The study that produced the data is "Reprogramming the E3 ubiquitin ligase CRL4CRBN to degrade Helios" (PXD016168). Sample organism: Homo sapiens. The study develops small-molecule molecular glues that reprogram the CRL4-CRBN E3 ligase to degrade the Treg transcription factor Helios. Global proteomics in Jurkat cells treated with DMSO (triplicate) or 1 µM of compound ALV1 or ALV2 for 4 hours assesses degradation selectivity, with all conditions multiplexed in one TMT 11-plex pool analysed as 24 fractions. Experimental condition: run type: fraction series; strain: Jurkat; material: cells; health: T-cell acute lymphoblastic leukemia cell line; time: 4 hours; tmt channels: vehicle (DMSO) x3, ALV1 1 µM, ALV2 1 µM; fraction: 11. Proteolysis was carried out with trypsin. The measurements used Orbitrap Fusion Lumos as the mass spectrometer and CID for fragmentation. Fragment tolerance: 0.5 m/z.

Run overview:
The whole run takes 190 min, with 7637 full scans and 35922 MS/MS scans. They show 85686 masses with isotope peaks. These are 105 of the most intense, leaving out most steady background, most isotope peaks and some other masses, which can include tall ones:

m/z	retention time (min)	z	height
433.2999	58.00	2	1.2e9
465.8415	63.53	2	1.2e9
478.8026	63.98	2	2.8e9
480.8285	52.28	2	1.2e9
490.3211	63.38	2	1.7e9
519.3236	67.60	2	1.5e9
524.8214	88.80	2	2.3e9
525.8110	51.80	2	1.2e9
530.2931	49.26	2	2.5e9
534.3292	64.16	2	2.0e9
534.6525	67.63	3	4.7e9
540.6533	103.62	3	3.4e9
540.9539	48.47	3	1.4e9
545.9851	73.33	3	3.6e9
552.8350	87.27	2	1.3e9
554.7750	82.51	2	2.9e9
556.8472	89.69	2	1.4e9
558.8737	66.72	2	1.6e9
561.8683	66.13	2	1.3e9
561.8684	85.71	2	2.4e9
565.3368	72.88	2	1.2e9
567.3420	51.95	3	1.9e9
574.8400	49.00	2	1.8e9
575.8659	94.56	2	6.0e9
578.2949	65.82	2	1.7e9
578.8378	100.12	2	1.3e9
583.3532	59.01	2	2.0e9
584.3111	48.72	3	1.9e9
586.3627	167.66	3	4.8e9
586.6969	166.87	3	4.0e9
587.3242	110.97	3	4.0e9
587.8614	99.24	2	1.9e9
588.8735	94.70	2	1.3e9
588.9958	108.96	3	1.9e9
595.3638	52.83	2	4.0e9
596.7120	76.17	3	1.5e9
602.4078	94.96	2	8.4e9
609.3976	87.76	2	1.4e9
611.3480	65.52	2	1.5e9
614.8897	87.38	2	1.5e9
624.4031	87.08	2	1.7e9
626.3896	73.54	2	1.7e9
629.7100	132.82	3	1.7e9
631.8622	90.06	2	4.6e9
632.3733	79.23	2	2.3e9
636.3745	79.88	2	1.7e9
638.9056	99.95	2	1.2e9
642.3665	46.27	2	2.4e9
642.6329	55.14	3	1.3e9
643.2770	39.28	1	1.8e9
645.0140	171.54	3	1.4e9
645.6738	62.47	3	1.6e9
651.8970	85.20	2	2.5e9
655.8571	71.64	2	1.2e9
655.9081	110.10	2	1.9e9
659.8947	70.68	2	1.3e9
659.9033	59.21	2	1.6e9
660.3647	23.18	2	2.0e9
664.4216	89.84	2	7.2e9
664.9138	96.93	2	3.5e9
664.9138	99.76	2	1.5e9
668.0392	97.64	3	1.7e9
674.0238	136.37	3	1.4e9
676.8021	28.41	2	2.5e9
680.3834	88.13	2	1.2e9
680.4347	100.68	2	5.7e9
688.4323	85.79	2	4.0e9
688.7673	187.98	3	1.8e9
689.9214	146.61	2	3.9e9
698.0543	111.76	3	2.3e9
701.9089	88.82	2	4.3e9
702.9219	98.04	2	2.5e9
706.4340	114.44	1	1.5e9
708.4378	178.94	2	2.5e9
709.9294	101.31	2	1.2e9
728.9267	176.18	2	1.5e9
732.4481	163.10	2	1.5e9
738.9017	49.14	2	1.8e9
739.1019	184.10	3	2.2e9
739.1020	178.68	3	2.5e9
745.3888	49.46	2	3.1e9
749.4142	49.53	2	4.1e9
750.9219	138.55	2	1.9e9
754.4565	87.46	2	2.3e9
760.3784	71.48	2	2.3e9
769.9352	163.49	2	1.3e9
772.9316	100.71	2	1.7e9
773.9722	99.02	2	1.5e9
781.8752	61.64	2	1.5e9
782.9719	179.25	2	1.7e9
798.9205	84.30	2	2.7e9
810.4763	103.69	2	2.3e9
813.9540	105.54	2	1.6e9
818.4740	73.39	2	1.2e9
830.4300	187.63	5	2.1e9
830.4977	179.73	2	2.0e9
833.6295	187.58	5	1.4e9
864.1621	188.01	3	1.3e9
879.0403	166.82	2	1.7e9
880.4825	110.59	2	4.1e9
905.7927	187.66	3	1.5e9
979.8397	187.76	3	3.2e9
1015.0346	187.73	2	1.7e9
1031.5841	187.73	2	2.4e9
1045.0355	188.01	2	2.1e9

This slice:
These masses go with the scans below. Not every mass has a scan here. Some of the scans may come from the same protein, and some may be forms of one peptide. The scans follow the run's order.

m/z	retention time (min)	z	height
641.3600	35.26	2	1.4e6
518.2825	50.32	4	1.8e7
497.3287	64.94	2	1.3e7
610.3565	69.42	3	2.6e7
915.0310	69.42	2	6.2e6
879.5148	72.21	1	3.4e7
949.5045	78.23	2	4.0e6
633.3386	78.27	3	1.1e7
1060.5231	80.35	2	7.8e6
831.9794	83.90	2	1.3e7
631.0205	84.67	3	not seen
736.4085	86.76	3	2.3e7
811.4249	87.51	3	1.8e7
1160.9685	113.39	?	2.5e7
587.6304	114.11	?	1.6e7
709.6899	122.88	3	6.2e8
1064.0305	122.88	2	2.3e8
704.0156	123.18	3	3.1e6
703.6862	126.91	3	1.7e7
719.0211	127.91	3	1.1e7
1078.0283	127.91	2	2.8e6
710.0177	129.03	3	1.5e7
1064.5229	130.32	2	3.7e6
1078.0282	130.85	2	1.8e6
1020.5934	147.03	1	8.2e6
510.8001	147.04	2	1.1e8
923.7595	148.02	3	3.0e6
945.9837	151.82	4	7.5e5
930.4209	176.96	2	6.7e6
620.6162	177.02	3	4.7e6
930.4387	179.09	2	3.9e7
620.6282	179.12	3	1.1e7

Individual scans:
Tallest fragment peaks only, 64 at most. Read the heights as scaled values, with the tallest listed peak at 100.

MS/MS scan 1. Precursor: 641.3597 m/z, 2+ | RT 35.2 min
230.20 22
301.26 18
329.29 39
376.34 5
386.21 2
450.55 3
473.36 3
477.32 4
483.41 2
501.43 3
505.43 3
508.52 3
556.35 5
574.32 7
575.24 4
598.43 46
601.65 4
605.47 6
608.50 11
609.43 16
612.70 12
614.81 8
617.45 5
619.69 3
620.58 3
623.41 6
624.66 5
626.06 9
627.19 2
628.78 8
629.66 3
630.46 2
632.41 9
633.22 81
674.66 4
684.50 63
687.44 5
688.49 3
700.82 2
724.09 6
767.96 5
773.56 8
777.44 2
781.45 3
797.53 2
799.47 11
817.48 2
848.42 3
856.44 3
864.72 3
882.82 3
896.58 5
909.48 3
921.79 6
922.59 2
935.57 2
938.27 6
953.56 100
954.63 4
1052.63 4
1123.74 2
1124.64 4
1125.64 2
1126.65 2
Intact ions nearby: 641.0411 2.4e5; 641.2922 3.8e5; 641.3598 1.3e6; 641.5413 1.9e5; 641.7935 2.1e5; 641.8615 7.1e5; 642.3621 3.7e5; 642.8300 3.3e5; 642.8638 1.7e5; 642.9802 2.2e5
Rank 1: (+229.16)-VPGN(+0.98)GAGLGPGR, high
Peak identities: a(1) = 301.26; y(3) or b(1) = 329.29; y(4) = 386.21; b(3) = 483.41; y(6) = 556.35; b(4) = 598.43; y(7)-18 = 609.43; prec-18^2+ = 632.41; y(8) = 684.50; y(9)-18 = 781.45; y(9) = 799.47; y(10) = 856.44; b(8) = 896.58; y(11) = 953.56; y(11) isotope = 954.63

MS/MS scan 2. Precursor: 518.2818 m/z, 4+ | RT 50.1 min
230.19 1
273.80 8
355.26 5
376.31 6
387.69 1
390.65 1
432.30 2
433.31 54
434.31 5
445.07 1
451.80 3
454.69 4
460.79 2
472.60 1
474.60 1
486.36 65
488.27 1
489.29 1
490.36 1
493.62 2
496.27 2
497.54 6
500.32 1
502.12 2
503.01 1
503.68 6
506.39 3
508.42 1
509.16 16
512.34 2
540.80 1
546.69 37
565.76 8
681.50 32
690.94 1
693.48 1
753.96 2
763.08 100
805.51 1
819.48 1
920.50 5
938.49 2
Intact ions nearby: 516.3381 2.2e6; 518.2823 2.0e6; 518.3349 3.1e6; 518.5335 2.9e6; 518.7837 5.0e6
Rank 1: (+229.16)-HYLHPEEPEYLGK(+229.16), fairly high
Peak identities: y(3)^2+ = 273.80; y(4)^2+ = 355.26; y(1) = 376.31; y(2) = 433.31; y(2) isotope = 434.31; b(9)^3+ = 454.69; b(6)^2+ = 503.68; b(10)^3+ = 509.16; b(11)^3+ or y(3) = 546.69; b(12)^3+ = 565.76; b(9)^2+ = 681.50; b(10)^2+ = 763.08

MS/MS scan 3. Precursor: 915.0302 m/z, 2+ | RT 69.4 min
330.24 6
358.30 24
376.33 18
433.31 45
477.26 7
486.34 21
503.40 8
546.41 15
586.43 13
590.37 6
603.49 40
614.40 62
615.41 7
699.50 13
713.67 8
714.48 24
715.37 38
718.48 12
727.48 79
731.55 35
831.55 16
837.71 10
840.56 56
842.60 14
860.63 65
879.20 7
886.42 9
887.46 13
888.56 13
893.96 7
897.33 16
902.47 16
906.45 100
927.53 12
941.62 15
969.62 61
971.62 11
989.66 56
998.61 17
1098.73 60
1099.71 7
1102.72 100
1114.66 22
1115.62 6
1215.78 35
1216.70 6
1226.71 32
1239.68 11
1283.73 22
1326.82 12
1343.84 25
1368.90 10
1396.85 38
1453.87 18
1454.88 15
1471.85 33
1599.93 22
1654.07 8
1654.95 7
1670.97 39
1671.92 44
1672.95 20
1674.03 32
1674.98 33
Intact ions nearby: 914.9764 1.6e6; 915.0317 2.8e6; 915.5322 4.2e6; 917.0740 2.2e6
Rank 1: (+229.16)-QQQILEEQGLGK(+229.16), high
Peak identities: a(1) = 330.24; b(1) = 358.30; y(1) = 376.33; y(2) = 433.31; b(2) = 486.34; y(3) = 546.41; a(3) or y(4)-17 = 586.43; y(4) = 603.49; b(3) = 614.40; b(3) isotope = 615.41; a(4) = 699.50; y(5)-17 = 714.48; b(4) = 727.48; y(5) = 731.55; b(5) = 840.56; y(6)-18 = 842.60; y(6) = 860.63; prec-18^2+ = 906.45; a(6) = 941.62; b(6) = 969.62; y(7)-18 = 971.62; y(7) = 989.66; b(7) = 1098.73; b(7) isotope = 1099.71; y(8) = 1102.72; y(9) = 1215.78; y(9) isotope = 1216.70; b(8) = 1226.71; b(9) = 1283.73; y(10)-17 = 1326.82; y(10) = 1343.84; b(10) = 1396.85; b(11) = 1453.87; y(11) = 1471.85

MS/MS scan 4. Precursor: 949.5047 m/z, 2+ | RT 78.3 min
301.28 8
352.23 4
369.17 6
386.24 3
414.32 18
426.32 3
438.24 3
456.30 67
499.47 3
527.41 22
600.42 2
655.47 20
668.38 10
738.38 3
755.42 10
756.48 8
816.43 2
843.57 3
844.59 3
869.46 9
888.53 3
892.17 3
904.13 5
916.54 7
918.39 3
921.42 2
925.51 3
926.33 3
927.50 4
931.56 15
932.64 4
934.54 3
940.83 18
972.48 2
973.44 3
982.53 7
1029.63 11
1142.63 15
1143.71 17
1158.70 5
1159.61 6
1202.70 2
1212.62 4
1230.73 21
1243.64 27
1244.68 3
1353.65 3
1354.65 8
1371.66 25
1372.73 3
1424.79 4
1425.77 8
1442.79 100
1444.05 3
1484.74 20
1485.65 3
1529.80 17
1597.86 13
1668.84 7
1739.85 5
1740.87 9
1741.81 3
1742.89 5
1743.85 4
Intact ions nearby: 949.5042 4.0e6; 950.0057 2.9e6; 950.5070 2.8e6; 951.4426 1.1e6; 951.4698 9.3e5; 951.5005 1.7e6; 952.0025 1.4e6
Rank 1: (+229.16)-ALIQTC(+57.02)LNSPDSPPR, high
Peak identities: b(1) = 301.28; y(3)-17 = 352.23; y(3) = 369.17; a(2) = 386.24; b(2) = 414.32; y(4)-18 = 438.24; y(4) = 456.30; a(3) = 499.47; b(3) = 527.41; b(4) = 655.47; y(6) = 668.38; y(7) = 755.42; b(5) = 756.48; y(8) = 869.46; a(6) = 888.53; b(6) = 916.54; prec-18^2+ = 940.83; y(9) = 982.53; b(7) = 1029.63; y(10) = 1142.63; b(8) = 1143.71; a(9) = 1202.70; b(9)-18 = 1212.62; b(9) = 1230.73; y(11) = 1243.64; y(11) isotope = 1244.68; y(12)-18 = 1353.65; y(12)-17 = 1354.65; y(12) = 1371.66; y(12) isotope = 1372.73; b(11)-18 = 1424.79; b(11)-17 = 1425.77; b(11) = 1442.79; y(13) = 1484.74; y(13) isotope = 1485.65; b(12) = 1529.80; y(14) = 1597.86

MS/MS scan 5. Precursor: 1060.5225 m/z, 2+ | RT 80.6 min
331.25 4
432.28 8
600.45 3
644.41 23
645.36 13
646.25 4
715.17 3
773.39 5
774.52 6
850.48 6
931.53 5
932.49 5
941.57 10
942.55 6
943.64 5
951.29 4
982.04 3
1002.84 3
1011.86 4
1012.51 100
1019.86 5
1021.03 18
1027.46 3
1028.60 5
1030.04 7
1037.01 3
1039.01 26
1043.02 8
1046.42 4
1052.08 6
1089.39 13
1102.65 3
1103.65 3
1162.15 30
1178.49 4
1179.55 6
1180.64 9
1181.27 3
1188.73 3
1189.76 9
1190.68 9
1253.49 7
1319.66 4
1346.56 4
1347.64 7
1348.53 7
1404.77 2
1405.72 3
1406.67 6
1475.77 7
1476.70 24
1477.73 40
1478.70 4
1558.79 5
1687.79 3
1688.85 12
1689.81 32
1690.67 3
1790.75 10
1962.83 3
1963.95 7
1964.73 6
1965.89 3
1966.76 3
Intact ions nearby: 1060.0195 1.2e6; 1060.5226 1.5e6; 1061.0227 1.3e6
Rank 1: (+229.16)-TTPDASESC(+57.02)PAPLTTWR isolated at M+1, fairly high
Peak identities: b(1) = 331.25; b(2) = 432.28; b(4) = 644.41; y(6) = 773.39; a(6) = 774.52; b(7) = 931.53; y(8) = 941.57; y(8) isotope = 942.55; b(9) = 1178.49; y(10) = 1188.73; b(11) = 1346.56; y(12) = 1404.77; y(13) = 1475.77; y(15) = 1687.79

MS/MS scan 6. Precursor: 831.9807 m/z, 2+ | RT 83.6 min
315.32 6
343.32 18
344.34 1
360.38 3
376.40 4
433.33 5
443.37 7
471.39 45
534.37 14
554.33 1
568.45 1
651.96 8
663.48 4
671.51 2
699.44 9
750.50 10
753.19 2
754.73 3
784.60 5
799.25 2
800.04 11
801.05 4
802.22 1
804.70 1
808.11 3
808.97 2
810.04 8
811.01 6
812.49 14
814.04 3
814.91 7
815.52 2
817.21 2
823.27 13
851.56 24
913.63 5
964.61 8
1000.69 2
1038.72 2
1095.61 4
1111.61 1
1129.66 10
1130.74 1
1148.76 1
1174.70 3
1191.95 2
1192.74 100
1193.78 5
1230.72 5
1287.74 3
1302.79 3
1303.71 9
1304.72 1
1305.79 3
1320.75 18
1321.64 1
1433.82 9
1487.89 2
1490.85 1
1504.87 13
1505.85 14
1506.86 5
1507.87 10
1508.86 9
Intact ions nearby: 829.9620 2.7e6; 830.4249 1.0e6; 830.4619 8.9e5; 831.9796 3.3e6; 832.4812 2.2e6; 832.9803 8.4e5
Rank 1: (+229.16)-LQPMITSETGK(+229.16), high
Peak identities: a(1) = 315.32; b(1) = 343.32; y(1) = 376.40; y(2) = 433.33; a(2) = 443.37; b(2) = 471.39; y(3) = 534.37; b(3) = 568.45; y(10)-18^2+ = 651.96; y(4) = 663.48; a(4) = 671.51; b(4) = 699.44; y(5) = 750.50; a(5) = 784.60; b(5) = 812.49; prec-18^2+ = 823.27; y(6) = 851.56; b(6) = 913.63; y(7) = 964.61; b(7) = 1000.69; y(8) = 1095.61; b(8)-18 = 1111.61; b(8) = 1129.66; b(8) isotope = 1130.74; y(9)-18 = 1174.70; y(9) = 1192.74; y(9) isotope = 1193.78; b(9) = 1230.72; b(10) = 1287.74; y(10)-18 = 1302.79; y(10)-17 = 1303.71; y(10)-17 isotope = 1304.72; y(10) = 1320.75; y(10) isotope = 1321.64

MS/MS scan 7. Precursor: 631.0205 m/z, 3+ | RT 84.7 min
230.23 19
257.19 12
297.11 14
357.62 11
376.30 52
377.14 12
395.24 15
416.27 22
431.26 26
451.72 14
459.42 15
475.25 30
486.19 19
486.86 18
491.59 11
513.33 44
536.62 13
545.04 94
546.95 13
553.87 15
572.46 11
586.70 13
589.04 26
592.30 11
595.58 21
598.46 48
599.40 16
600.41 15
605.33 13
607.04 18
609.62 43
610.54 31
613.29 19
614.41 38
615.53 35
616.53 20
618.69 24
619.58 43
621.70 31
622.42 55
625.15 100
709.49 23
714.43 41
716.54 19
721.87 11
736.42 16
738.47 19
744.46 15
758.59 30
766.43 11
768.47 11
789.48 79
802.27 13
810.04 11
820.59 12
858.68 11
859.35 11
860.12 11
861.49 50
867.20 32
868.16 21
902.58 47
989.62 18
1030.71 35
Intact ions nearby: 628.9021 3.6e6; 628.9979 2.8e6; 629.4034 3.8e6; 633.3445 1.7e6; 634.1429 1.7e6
Rank 1: (+229.16)-GQ(+0.98)PIYIQFSNHK(+229.16), fairly high
Peak identities: y(2)^2+ or b(3)^2+ = 257.19; y(1) = 376.30; y(1) isotope = 377.14; b(2) = 416.27; y(5)^2+ = 431.26; b(6)^2+ = 451.72; y(2) or b(3) = 513.33; prec-18^3+ = 625.15; y(4) = 714.43; y(10)^2+ = 738.47; b(11)^2+ = 758.59; b(5) = 789.48; y(5) = 861.49; b(6) = 902.58; y(6) = 989.62; b(7) = 1030.71

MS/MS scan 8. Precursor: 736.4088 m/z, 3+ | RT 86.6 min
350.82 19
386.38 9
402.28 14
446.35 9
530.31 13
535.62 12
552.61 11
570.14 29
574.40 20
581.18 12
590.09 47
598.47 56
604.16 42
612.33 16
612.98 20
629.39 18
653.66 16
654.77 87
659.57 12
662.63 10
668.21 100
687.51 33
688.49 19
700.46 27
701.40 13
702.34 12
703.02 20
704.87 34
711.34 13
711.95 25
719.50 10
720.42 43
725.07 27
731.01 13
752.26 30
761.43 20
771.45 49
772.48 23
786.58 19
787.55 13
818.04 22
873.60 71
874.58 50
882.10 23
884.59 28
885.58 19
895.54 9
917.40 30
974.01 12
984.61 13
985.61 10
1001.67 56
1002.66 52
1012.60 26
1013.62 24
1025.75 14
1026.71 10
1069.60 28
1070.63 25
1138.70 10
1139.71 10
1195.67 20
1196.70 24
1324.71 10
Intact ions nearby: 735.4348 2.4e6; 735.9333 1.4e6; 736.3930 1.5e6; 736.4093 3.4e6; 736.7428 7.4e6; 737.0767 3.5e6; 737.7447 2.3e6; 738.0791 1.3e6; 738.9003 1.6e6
Rank 1: (+229.16)-GDQVAALQGHQSVIQALSR, high
Peak identities: b(2) = 402.28; y(4) = 446.35; b(3) = 530.31; b(9)^2+ = 535.62; y(10)^2+ = 570.14; y(5) = 574.40; y(11)^2+ = 598.47; b(10)^2+ = 604.16; b(4) = 629.39; y(12)^2+ = 662.63; b(11)^2+ = 668.21; y(6) = 687.51; y(6) isotope = 688.49; b(5) = 700.46; b(5) isotope = 701.40; b(12)^2+ = 711.34; b(6) = 771.45; b(6) isotope = 772.48; y(7) = 786.58; y(8) = 873.60; y(8) isotope = 874.58; b(7) = 884.59; b(7) isotope = 885.58; b(16)^2+ = 917.40; a(8) or y(9)-17 = 984.61; y(9) = 1001.67; b(8) = 1012.60; b(9) = 1069.60; y(10) = 1138.70; y(11) = 1195.67

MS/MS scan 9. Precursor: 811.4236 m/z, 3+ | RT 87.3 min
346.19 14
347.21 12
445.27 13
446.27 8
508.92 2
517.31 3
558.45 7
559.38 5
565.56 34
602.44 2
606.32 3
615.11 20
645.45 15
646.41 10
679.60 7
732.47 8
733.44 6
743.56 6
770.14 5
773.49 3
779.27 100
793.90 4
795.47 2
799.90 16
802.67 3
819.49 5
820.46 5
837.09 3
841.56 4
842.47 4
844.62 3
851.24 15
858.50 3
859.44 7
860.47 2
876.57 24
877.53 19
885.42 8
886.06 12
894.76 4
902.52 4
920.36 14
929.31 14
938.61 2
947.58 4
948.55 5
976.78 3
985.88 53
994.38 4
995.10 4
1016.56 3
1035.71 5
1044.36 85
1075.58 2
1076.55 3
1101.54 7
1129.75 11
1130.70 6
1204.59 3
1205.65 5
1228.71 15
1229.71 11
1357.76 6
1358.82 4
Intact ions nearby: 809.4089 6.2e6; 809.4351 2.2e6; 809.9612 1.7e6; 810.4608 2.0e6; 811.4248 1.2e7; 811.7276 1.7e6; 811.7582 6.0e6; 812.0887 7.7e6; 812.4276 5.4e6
Rank 1: (+229.16)-SSLQQENLVEQAGSSSLVNGR, high
Peak identities: y(3) = 346.19; y(4) = 445.27; b(3) = 517.31; y(5) = 558.45; b(8)^2+ = 565.56; b(9)^2+ = 615.11; y(6) or b(4) = 645.45; b(10)^2+ = 679.60; y(7) = 732.47; b(11)^2+ = 743.56; b(5) = 773.49; b(12)^2+ = 779.27; y(8) = 819.49; b(14)^2+ = 851.24; y(9)-18 = 858.50; y(9) = 876.57; b(6) = 902.52; b(16)-18^2+ = 929.31; y(10) = 947.58; b(17)-18^2+ = 985.88; b(7) = 1016.56; b(18)^2+ = 1044.36; y(11) = 1075.58; b(8) or b(20)^2+ = 1129.75; y(12) = 1204.59; b(9) = 1228.71; b(9) isotope = 1229.71; b(10) = 1357.76; b(10) isotope = 1358.82

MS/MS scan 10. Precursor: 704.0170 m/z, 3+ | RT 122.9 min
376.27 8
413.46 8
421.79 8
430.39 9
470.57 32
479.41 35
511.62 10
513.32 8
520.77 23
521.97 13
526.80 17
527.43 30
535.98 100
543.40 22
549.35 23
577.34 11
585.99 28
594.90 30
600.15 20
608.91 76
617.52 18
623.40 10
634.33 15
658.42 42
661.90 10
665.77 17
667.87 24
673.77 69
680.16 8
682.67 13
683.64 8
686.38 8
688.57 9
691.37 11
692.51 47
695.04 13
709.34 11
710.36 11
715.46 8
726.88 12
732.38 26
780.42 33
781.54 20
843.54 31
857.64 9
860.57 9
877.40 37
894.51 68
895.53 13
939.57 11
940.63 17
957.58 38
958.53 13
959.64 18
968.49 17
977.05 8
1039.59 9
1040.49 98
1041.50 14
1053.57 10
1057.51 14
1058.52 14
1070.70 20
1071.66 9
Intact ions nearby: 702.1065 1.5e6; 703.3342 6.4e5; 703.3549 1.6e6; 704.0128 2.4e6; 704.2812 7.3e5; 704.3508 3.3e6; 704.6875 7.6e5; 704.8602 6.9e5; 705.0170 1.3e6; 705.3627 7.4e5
Rank 1: (+229.16)-LSLDGQNIYN(-17.03)AC(+57.02)C(+57.02)TLR, medium
Peak identities: b(2) = 430.39; y(8)^2+ = 520.77; b(8)^2+ = 535.98; b(3) = 543.40; y(4) = 549.35; y(9)^2+ = 577.34; b(9)^2+ = 617.52; y(10)^2+ = 634.33; b(4) = 658.42; y(5)-18 = 691.37; b(11)-18^2+ = 692.51; y(5) = 709.34; b(5) = 715.46; y(12)^2+ = 726.88; y(6) = 780.42; b(6) = 843.54; y(7) = 877.40; b(7)-18 = 939.57; b(7) = 957.58; b(7) isotope = 958.53; b(15)-18^2+ = 959.64; b(15)^2+ = 968.49; y(8) = 1040.49; y(8) isotope = 1041.50; b(8) = 1070.70; b(8) isotope = 1071.66

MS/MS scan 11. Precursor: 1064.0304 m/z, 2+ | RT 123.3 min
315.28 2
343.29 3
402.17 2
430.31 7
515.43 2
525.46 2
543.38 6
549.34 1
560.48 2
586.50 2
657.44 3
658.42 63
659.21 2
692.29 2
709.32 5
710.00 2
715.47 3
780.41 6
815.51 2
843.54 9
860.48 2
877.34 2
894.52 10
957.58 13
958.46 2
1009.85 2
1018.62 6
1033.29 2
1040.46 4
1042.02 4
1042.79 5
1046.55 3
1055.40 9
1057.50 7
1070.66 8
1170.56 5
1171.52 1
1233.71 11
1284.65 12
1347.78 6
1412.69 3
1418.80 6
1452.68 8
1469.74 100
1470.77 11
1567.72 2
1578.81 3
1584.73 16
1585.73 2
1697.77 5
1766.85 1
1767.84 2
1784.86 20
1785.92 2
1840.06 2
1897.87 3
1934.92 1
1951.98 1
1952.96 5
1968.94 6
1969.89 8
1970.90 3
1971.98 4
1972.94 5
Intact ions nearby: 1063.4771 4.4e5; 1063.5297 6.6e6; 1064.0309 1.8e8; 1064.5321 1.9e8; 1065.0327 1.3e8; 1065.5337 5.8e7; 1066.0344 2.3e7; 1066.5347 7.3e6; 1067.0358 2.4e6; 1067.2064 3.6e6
Rank 1: (+229.16)-LSLDGQNIYNAC(+57.02)C(+57.02)TLR, high
Peak identities: a(1) = 315.28; b(1) = 343.29; b(2) = 430.31; a(3) = 515.43; b(3)-18 = 525.46; b(3) = 543.38; y(4) = 549.34; b(4) = 658.42; y(5)-17 = 692.29; y(5) = 709.32; b(5) = 715.47; y(6) = 780.41; a(6) = 815.51; b(6) = 843.54; y(7)-17 = 877.34; y(7) = 894.52; b(7) = 957.58; b(7) isotope = 958.46; y(8)-17 = 1040.46; prec-18^2+ = 1055.40; y(8) = 1057.50; b(8) = 1070.66; y(9) = 1170.56; y(9) isotope = 1171.52; b(9) = 1233.71; y(10) = 1284.65; b(10) = 1347.78; y(11) = 1412.69; b(11) = 1418.80; y(12)-17 = 1452.68; y(12) = 1469.74; y(12) isotope = 1470.77; y(13)-17 = 1567.72; b(12) = 1578.81; y(13) = 1584.73; y(13) isotope = 1585.73; y(14) = 1697.77; y(15)-18 = 1766.85; y(15) = 1784.86; y(15) isotope = 1785.92; b(15) = 1952.96

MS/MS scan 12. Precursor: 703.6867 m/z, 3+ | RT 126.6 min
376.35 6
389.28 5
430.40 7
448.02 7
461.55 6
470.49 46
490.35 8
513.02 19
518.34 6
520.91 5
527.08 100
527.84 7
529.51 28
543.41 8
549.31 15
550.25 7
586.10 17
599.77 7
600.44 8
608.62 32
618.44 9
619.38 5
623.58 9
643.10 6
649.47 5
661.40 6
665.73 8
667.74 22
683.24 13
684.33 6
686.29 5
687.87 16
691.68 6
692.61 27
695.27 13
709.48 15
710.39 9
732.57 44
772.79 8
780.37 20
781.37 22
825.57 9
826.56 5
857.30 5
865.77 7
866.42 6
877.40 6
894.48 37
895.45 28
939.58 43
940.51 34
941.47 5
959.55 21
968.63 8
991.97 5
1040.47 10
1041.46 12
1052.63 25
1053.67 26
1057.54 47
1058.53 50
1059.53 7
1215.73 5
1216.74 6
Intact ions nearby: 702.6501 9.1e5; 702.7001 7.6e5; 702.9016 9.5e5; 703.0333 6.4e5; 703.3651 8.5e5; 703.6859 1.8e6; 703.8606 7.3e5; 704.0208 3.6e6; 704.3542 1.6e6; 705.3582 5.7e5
Against scan 11, this peptide measures about 18.01 Da lighter. The peaks in common include that scan's b(2), b(3), y(4), y(5), y(6), y(7) and y(8). Moved by the same mass: scan 11's b(6) to 825.57, b(7) to 939.58, b(8) to 1052.63, b(9) to 1215.73.
Rank 1: (+229.16)-LSLD(-18.01)GQNIYNAC(+57.02)C(+57.02)TLR, medium
Peak identities: y(3) = 389.28; b(2) = 430.40; b(7)^2+ = 470.49; b(8)^2+ = 527.08; y(8)^2+ = 529.51; b(3) = 543.41; y(4) = 549.31; y(4) isotope = 550.25; y(9)^2+ = 586.10; b(9)^2+ = 608.62; y(10)^2+ = 643.10; b(10)^2+ = 665.73; y(5) = 709.48; y(5) isotope = 710.39; y(6) = 780.37; b(12)^2+ = 781.37; b(6) = 825.57; b(6) isotope = 826.56; y(7)-17 = 877.40; y(7) = 894.48; b(7) = 939.58; y(8)-17 = 1040.47; b(8) = 1052.63; y(8) = 1057.54; b(9) = 1215.73

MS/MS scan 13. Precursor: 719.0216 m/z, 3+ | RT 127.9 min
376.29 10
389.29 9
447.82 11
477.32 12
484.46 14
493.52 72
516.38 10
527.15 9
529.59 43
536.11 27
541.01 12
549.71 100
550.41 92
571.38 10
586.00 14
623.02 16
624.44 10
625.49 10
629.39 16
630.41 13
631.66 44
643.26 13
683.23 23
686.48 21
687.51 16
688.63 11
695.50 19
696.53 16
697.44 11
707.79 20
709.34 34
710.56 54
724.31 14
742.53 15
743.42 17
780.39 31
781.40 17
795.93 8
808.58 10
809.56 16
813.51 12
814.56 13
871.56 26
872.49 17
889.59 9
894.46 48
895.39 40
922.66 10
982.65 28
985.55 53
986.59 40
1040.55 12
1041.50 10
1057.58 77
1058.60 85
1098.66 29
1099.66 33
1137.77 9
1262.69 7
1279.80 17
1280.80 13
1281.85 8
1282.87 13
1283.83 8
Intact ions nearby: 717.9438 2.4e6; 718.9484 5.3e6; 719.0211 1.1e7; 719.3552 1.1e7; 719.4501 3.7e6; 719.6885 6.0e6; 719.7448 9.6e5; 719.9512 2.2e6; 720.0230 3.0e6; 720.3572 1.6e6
Compared with scan 11, the neutral mass is about 28.00 Da heavier. The peaks in common include scan 11's y(5), y(6), y(7) and y(8). Moved by the same mass: scan 11's b(3) to 571.38, b(4) to 686.48, b(5) to 743.42, b(6) to 871.56, b(7) to 985.55.
Rank 1: (+229.16)-LS(+27.99)LDGQNIYNAC(+57.02)C(+57.02)TLR, fairly high
Peak identities: y(3) = 389.29; y(7)^2+ = 447.82; y(8)^2+ = 529.59; b(8)-18^2+ = 541.01; b(8)^2+ = 549.71; b(3) = 571.38; y(9)^2+ = 586.00; b(9)^2+ = 631.66; b(4) = 686.48; y(5) = 709.34; b(5) = 743.42; y(6) = 780.39; y(6) isotope = 781.40; b(6) = 871.56; b(6) isotope = 872.49; y(7) = 894.46; b(7) = 985.55; b(7) isotope = 986.59; y(8) = 1057.58; b(8) = 1098.66

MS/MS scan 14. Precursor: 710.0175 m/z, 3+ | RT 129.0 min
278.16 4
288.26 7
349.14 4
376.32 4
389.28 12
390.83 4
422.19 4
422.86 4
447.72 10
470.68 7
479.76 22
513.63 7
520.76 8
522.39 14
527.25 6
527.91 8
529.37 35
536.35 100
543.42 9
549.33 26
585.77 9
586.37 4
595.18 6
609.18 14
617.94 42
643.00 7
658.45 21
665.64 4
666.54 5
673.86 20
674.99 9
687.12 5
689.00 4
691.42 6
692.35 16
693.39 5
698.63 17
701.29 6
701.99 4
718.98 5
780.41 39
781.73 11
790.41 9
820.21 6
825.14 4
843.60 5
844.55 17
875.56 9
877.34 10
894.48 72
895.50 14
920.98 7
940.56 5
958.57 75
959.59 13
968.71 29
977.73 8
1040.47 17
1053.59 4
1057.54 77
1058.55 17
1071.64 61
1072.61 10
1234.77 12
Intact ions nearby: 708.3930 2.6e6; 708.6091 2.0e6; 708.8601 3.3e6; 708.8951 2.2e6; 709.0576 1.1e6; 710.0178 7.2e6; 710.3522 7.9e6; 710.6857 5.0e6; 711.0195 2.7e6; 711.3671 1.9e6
Relative to scan 11, the neutral mass is about 0.98 Da heavier. The peaks in common include scan 11's b(3), b(4), b(6), y(4), y(6), y(7) and y(8).
Rank 1: (+229.16)-LSLDGQN(+0.98)IYNAC(+57.02)C(+57.02)TLR, medium / (+229.16)-LSLDGQ(+0.98)NIYNAC(+57.02)C(+57.02)TLR, very low
Too few site-determining ions to place the modification firmly.
Peak identities, assuming the first: y(2) = 288.26; y(3) = 389.28; y(6)^2+ = 390.83; y(7)^2+ = 447.72; y(8)^2+ = 529.37; b(8)^2+ = 536.35; b(3) = 543.42; y(4) = 549.33; y(9)^2+ = 585.77; b(9)-18^2+ = 609.18; b(9)^2+ = 617.94; b(4) = 658.45; y(5)-18 = 691.42; y(5)-17 = 692.35; y(5)-17 isotope = 693.39; y(6) = 780.41; b(12)^2+ = 790.41; b(6) = 843.60; y(7)-17 = 877.34; y(7) = 894.48; y(7) isotope = 895.50; b(14)^2+ = 920.98; b(7)-18 = 940.56; b(7) = 958.57; b(7) isotope = 959.59; b(15)-18^2+ = 968.71; b(15)^2+ = 977.73; y(8)-17 = 1040.47; b(8)-18 = 1053.59; y(8) = 1057.54; y(8) isotope = 1058.55; b(8) = 1071.64; b(8) isotope = 1072.61; b(9) = 1234.77

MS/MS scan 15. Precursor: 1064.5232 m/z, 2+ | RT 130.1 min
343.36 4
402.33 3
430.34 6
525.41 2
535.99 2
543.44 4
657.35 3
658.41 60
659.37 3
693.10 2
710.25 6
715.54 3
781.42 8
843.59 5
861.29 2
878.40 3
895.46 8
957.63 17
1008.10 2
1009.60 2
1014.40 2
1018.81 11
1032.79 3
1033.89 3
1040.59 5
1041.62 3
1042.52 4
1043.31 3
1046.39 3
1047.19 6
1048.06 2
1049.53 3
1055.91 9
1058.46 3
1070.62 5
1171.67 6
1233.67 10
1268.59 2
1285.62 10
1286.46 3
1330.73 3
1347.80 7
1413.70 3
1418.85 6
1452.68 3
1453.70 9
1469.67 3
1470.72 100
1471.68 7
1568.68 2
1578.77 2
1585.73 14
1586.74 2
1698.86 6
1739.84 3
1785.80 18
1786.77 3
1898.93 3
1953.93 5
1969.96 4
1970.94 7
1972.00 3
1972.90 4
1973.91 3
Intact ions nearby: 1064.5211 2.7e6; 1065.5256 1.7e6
Rank 1: none found

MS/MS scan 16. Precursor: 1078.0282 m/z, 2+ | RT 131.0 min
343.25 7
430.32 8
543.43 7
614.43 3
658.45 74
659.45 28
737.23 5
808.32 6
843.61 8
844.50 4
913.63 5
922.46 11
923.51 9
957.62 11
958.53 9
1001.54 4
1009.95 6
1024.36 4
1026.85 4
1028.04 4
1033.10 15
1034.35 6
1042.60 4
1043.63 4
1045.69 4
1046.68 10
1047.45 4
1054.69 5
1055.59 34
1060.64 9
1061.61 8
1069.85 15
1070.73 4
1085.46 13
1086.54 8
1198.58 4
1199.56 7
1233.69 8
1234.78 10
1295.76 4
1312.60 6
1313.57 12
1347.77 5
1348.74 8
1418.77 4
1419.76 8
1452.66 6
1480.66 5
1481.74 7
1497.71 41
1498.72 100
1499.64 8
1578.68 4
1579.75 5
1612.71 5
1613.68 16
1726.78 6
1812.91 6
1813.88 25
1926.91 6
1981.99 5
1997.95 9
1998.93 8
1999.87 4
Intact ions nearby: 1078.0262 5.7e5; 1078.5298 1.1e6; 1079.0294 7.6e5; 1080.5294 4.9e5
Compared with scan 11, the neutral mass is about 28.00 Da heavier. Shared peaks include scan 11's b(3), b(4), b(6), b(7), b(9), b(10), b(11) and b(12). Shifted by that mass: that scan's y(5) to 737.23, y(6) to 808.32, y(7) to 922.46, y(8) to 1085.46, y(9) to 1198.58.
Rank 1: (+229.16)-LSLDGQNIYNAC(+57.02)C(+57.02)T(+27.99)LR, fairly high
Peak identities: b(1) = 343.25; b(2) = 430.32; b(3) = 543.43; b(4) = 658.45; b(4) isotope = 659.45; y(5) = 737.23; y(6) = 808.32; b(6) = 843.61; b(6) isotope = 844.50; y(7) = 922.46; b(7) = 957.62; a(8) = 1042.60; prec-17^2+ = 1069.85; y(8) = 1085.46; y(8) isotope = 1086.54; y(9) = 1198.58; b(9) = 1233.69; y(10) = 1312.60; b(10) = 1347.77; b(11) = 1418.77; y(12)-17 = 1480.66; y(12) = 1497.71; b(12) = 1578.68; b(12) isotope = 1579.75; y(13) = 1612.71; y(15) = 1812.91

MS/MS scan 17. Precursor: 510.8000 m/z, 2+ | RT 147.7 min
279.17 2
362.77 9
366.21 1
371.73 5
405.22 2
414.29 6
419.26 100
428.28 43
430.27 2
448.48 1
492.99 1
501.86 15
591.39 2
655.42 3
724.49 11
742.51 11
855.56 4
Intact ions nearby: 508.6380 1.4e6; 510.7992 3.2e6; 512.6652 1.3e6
Rank 1: (+229.16)-VTPQSLF, high
Peak identities: y(2) = 279.17; y(3) = 366.21; b(2) = 430.27; prec-18^2+ = 501.86; b(4) = 655.42; b(5)-18 = 724.49; b(5) = 742.51; b(6) = 855.56

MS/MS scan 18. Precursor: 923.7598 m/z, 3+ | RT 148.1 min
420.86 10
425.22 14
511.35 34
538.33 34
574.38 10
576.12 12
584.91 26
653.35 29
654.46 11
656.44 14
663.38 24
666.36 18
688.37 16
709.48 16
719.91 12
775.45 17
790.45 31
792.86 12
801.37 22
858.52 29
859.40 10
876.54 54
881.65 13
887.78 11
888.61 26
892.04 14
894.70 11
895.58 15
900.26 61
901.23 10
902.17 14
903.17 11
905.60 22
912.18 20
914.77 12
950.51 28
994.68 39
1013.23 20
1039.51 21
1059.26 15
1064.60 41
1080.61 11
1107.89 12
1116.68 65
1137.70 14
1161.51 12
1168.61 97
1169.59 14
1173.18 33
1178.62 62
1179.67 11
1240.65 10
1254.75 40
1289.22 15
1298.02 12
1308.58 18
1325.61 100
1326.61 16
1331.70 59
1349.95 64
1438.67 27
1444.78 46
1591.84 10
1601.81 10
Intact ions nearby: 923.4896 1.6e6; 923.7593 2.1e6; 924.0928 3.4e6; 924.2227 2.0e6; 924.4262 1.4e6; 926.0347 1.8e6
Rank 1: (+229.16)-AC(+57.02)LNSTYEYIFNNC(+57.02)HDLYSR, high
Peak identities: y(3) = 425.22; y(4) = 538.33; b(3) = 574.38; y(5) = 653.35; y(5) isotope = 654.46; y(10)^2+ = 663.38; b(4) = 688.37; y(11)^2+ = 719.91; b(5) = 775.45; y(6) = 790.45; y(12)^2+ = 801.37; b(6)-18 = 858.52; b(6)-18 isotope = 859.40; b(6) = 876.54; y(7) = 950.51; b(7) = 1039.51; b(15)^2+ = 1059.26; y(8) = 1064.60; b(16)^2+ = 1116.68; y(9)-17 = 1161.51; b(8) = 1168.61; b(8) isotope = 1169.59; b(17)^2+ = 1173.18; y(9) = 1178.62; y(9) isotope = 1179.67; b(18)^2+ = 1254.75; b(19)-18^2+ = 1289.22; b(19)^2+ = 1298.02; y(10)-17 = 1308.58; y(10) = 1325.61; y(10) isotope = 1326.61; b(9) = 1331.70; y(11) = 1438.67; b(10) = 1444.78; b(11) = 1591.84; y(12) = 1601.81

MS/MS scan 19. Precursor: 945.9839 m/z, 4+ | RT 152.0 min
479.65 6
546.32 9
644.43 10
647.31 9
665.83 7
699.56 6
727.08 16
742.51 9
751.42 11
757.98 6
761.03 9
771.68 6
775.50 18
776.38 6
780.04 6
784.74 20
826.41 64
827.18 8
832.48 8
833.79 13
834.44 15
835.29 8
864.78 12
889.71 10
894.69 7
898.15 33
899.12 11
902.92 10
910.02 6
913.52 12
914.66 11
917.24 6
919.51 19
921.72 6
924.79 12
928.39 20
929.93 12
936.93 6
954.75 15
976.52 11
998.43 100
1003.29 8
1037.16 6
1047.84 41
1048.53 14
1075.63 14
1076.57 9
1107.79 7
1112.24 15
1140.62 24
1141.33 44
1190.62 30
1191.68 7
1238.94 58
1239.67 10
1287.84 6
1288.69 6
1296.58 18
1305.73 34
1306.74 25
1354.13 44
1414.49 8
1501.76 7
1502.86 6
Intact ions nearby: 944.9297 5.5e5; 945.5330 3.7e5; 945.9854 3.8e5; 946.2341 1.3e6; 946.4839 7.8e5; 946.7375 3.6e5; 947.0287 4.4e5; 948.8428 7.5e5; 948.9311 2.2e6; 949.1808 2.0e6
Rank 1: (+229.16)-SQTTQGSGVDDPVGEVSIQVDLFTHPGTGEHK(+229.16), high
Peak identities: b(3) or y(8)^2+ = 546.32; b(4) = 647.31; y(16)^3+ = 665.83; y(4) = 699.56; y(11)^2+ = 727.08; b(13)^2+ = 751.42; y(19)^3+ = 761.03; b(5) = 775.50; b(5) isotope = 776.38; b(14)^2+ = 780.04; y(12)^2+ = 784.74; y(21)^3+ = 826.41; b(6) = 832.48; y(22)^3+ = 864.78; y(14)^2+ = 898.15; y(23)^3+ = 902.92; b(7) = 919.51; y(15)^2+ or y(7) = 954.75; b(8) = 976.52; y(16)^2+ = 998.43; y(27)^3+ = 1003.29; y(17)^2+ = 1047.84; b(9) = 1075.63; b(9) isotope = 1076.57; b(20)^2+ = 1107.79; y(18)^2+ = 1112.24; y(19)^2+ = 1140.62; b(10) = 1190.62; b(10) isotope = 1191.68; y(21)^2+ = 1238.94; b(11)-17 = 1288.69; y(22)^2+ = 1296.58; b(11) = 1305.73; b(11) isotope = 1306.74; y(23)^2+ = 1354.13; b(25)^2+ = 1414.49; b(13) = 1501.76; b(13) isotope = 1502.86

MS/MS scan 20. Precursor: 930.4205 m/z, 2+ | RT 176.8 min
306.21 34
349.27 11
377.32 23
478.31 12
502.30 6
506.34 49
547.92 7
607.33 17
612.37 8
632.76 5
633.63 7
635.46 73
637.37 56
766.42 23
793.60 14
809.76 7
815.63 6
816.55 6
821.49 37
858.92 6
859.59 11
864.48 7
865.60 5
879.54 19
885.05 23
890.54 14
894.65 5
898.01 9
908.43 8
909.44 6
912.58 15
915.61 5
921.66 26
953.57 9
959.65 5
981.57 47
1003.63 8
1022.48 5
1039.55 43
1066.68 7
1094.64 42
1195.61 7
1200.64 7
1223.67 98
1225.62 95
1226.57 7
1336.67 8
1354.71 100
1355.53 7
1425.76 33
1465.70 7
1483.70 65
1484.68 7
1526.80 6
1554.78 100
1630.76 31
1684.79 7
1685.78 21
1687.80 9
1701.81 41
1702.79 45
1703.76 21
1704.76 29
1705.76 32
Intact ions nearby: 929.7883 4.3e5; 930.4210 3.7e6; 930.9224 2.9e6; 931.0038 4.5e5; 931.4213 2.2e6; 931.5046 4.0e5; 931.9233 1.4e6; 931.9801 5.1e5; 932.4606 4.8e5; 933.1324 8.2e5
Rank 1: (+229.16)-FEEWC(+57.02)IEMAEMR, high
Peak identities: y(2) = 306.21; a(1) = 349.27; b(1) = 377.32; a(2) = 478.31; y(4) or b(2) = 506.34; a(3) = 607.33; b(3) = 635.46; y(5) = 637.37; y(6) = 766.42; a(4) = 793.60; b(4) = 821.49; y(7) = 879.54; prec-18^2+ = 921.66; a(5) = 953.57; b(5) = 981.57; y(8)-17 = 1022.48; y(8) = 1039.55; a(6) = 1066.68; b(6) = 1094.64; a(7) = 1195.61; b(7) = 1223.67; y(9) = 1225.62; y(9) isotope = 1226.57; b(8)-18 or y(10)-18 = 1336.67; y(10) or b(8) = 1354.71; b(9) = 1425.76; y(11)-18 = 1465.70; y(11) = 1483.70; y(11) isotope = 1484.68; a(10) = 1526.80; b(10) = 1554.78; b(11) = 1685.78

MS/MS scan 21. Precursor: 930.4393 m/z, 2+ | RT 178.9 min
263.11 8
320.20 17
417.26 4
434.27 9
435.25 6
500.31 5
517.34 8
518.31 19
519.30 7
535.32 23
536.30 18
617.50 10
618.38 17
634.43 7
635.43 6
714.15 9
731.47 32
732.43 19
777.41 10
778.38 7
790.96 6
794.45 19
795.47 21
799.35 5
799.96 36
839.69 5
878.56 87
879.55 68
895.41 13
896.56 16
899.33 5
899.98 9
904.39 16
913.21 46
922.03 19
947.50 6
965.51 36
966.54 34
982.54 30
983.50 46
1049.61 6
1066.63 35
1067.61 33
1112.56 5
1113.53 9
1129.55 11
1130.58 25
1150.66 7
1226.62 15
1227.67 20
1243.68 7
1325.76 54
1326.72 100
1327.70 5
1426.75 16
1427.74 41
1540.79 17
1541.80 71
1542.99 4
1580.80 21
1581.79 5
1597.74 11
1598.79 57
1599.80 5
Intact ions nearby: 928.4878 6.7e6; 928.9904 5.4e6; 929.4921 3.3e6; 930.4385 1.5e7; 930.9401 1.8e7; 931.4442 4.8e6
Rank 1: (+229.16)-GSDELFSTC(+57.02)VTNGPF, high
Peak identities: y(2) = 263.11; y(3) = 320.20; y(4)-17 = 417.26; y(4) = 434.27; y(5)-18 = 517.34; y(5)-17 = 518.31; y(5)-17 isotope = 519.30; y(5) = 535.32; b(4) = 618.38; y(6) = 634.43; b(5) = 731.47; b(5) isotope = 732.43; y(7)-17 = 777.41; y(7) = 794.45; b(6) = 878.56; y(8) = 895.41; b(7)-18 = 947.50; b(7) = 965.51; y(9) = 982.54; b(8)-17 = 1049.61; b(8) = 1066.63; y(10)-17 = 1112.56; y(10) = 1129.55; b(9) = 1226.62; b(10) = 1325.76; b(11) = 1426.75; b(12) = 1540.79; b(13)-17 = 1580.80; b(13)-17 isotope = 1581.79; b(13) = 1597.74

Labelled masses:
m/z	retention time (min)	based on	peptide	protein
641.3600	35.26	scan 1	(+229.16)-VPGN(+0.98)GAGLGPGR	SRF
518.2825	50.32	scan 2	(+229.16)-HYLHPEEPEYLGK(+229.16)	CAMSAP1
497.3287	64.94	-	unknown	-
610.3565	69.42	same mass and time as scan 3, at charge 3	(+229.16)-QQQILEEQGLGK(+229.16)	CAMSAP1
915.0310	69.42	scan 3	(+229.16)-QQQILEEQGLGK(+229.16)	CAMSAP1
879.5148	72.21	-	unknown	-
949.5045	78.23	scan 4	(+229.16)-ALIQTC(+57.02)LNSPDSPPR	SRF
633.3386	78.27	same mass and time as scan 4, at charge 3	(+229.16)-ALIQTC(+57.02)LNSPDSPPR	SRF
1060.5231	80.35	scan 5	(+229.16)-TTPDASESC(+57.02)PAPLTTWR isolated at M+1	CAMSAP1
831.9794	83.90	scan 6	(+229.16)-LQPMITSETGK(+229.16)	SRF
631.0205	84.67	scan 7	(+229.16)-GQ(+0.98)PIYIQFSNHK(+229.16)	PTBP1
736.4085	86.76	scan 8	(+229.16)-GDQVAALQGHQSVIQALSR	CAMSAP1
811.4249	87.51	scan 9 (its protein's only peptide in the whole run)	(+229.16)-SSLQQENLVEQAGSSSLVNGR	MICALL1 (rests on one peptide)
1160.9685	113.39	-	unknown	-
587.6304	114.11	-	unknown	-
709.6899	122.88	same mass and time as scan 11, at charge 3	(+229.16)-LSLDGQNIYNAC(+57.02)C(+57.02)TLR	PTBP1
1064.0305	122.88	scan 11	(+229.16)-LSLDGQNIYNAC(+57.02)C(+57.02)TLR	PTBP1
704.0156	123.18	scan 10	(+229.16)-LSLDGQNIYN(-17.03)AC(+57.02)C(+57.02)TLR (uncertain)	PTBP1, if the peptide is right
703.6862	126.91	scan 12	(+229.16)-LSLD(-18.01)GQNIYNAC(+57.02)C(+57.02)TLR (uncertain)	PTBP1, if the peptide is right
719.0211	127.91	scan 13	(+229.16)-LS(+27.99)LDGQNIYNAC(+57.02)C(+57.02)TLR	PTBP1
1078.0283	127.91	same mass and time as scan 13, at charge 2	(+229.16)-LS(+27.99)LDGQNIYNAC(+57.02)C(+57.02)TLR	PTBP1
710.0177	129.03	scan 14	(+229.16)-LSLDGQN(+0.98)IYNAC(+57.02)C(+57.02)TLR (site uncertain)	PTBP1
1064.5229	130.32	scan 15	unknown	-
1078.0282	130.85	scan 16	(+229.16)-LSLDGQNIYNAC(+57.02)C(+57.02)T(+27.99)LR	PTBP1
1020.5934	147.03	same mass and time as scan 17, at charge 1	(+229.16)-VTPQSLF	PTBP1 (or a close relative)
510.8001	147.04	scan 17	(+229.16)-VTPQSLF	PTBP1 (or a close relative)
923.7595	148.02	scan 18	(+229.16)-AC(+57.02)LNSTYEYIFNNC(+57.02)HDLYSR	UNC13B
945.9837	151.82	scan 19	(+229.16)-SQTTQGSGVDDPVGEVSIQVDLFTHPGTGEHK(+229.16)	UNC13B
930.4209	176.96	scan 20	(+229.16)-FEEWC(+57.02)IEMAEMR	USP48
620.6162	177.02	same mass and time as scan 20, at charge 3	(+229.16)-FEEWC(+57.02)IEMAEMR	USP48
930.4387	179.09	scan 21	(+229.16)-GSDELFSTC(+57.02)VTNGPF	PTBP1
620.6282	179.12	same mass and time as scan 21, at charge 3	(+229.16)-GSDELFSTC(+57.02)VTNGPF	PTBP1

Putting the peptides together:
- Scans 1, 4 and 6: 3 peptides of Serum response factor (SRF, P11831). These scans cover residues 44-55 and 202-227 of its 508 residues.
- Scans 2, 3, 5 and 8: 4 peptides of Calmodulin-regulated spectrin-associated protein 1 (CAMSAP1, Q5T5Y3). These scans cover residues 98-116, 398-410, 840-856 and 1349-1360 of its 1602 residues.
- Scans 7, 11, 13, 14, 16, 17 and 21: 4 peptides of Polypyrimidine tract-binding protein 1 (PTBP1, P26599). These scans cover residues 15-29, 123-134, 239-254 and 375-381 of its 557 residues. 1 of the peptides could also come from a close relative. Scans 10 and 12 may belong here too.
- Scans 18 and 19: 2 peptides of Protein unc-13 homolog B (UNC13B, O14795). These scans cover residues 926-945 and 1408-1439 of its 1591 residues.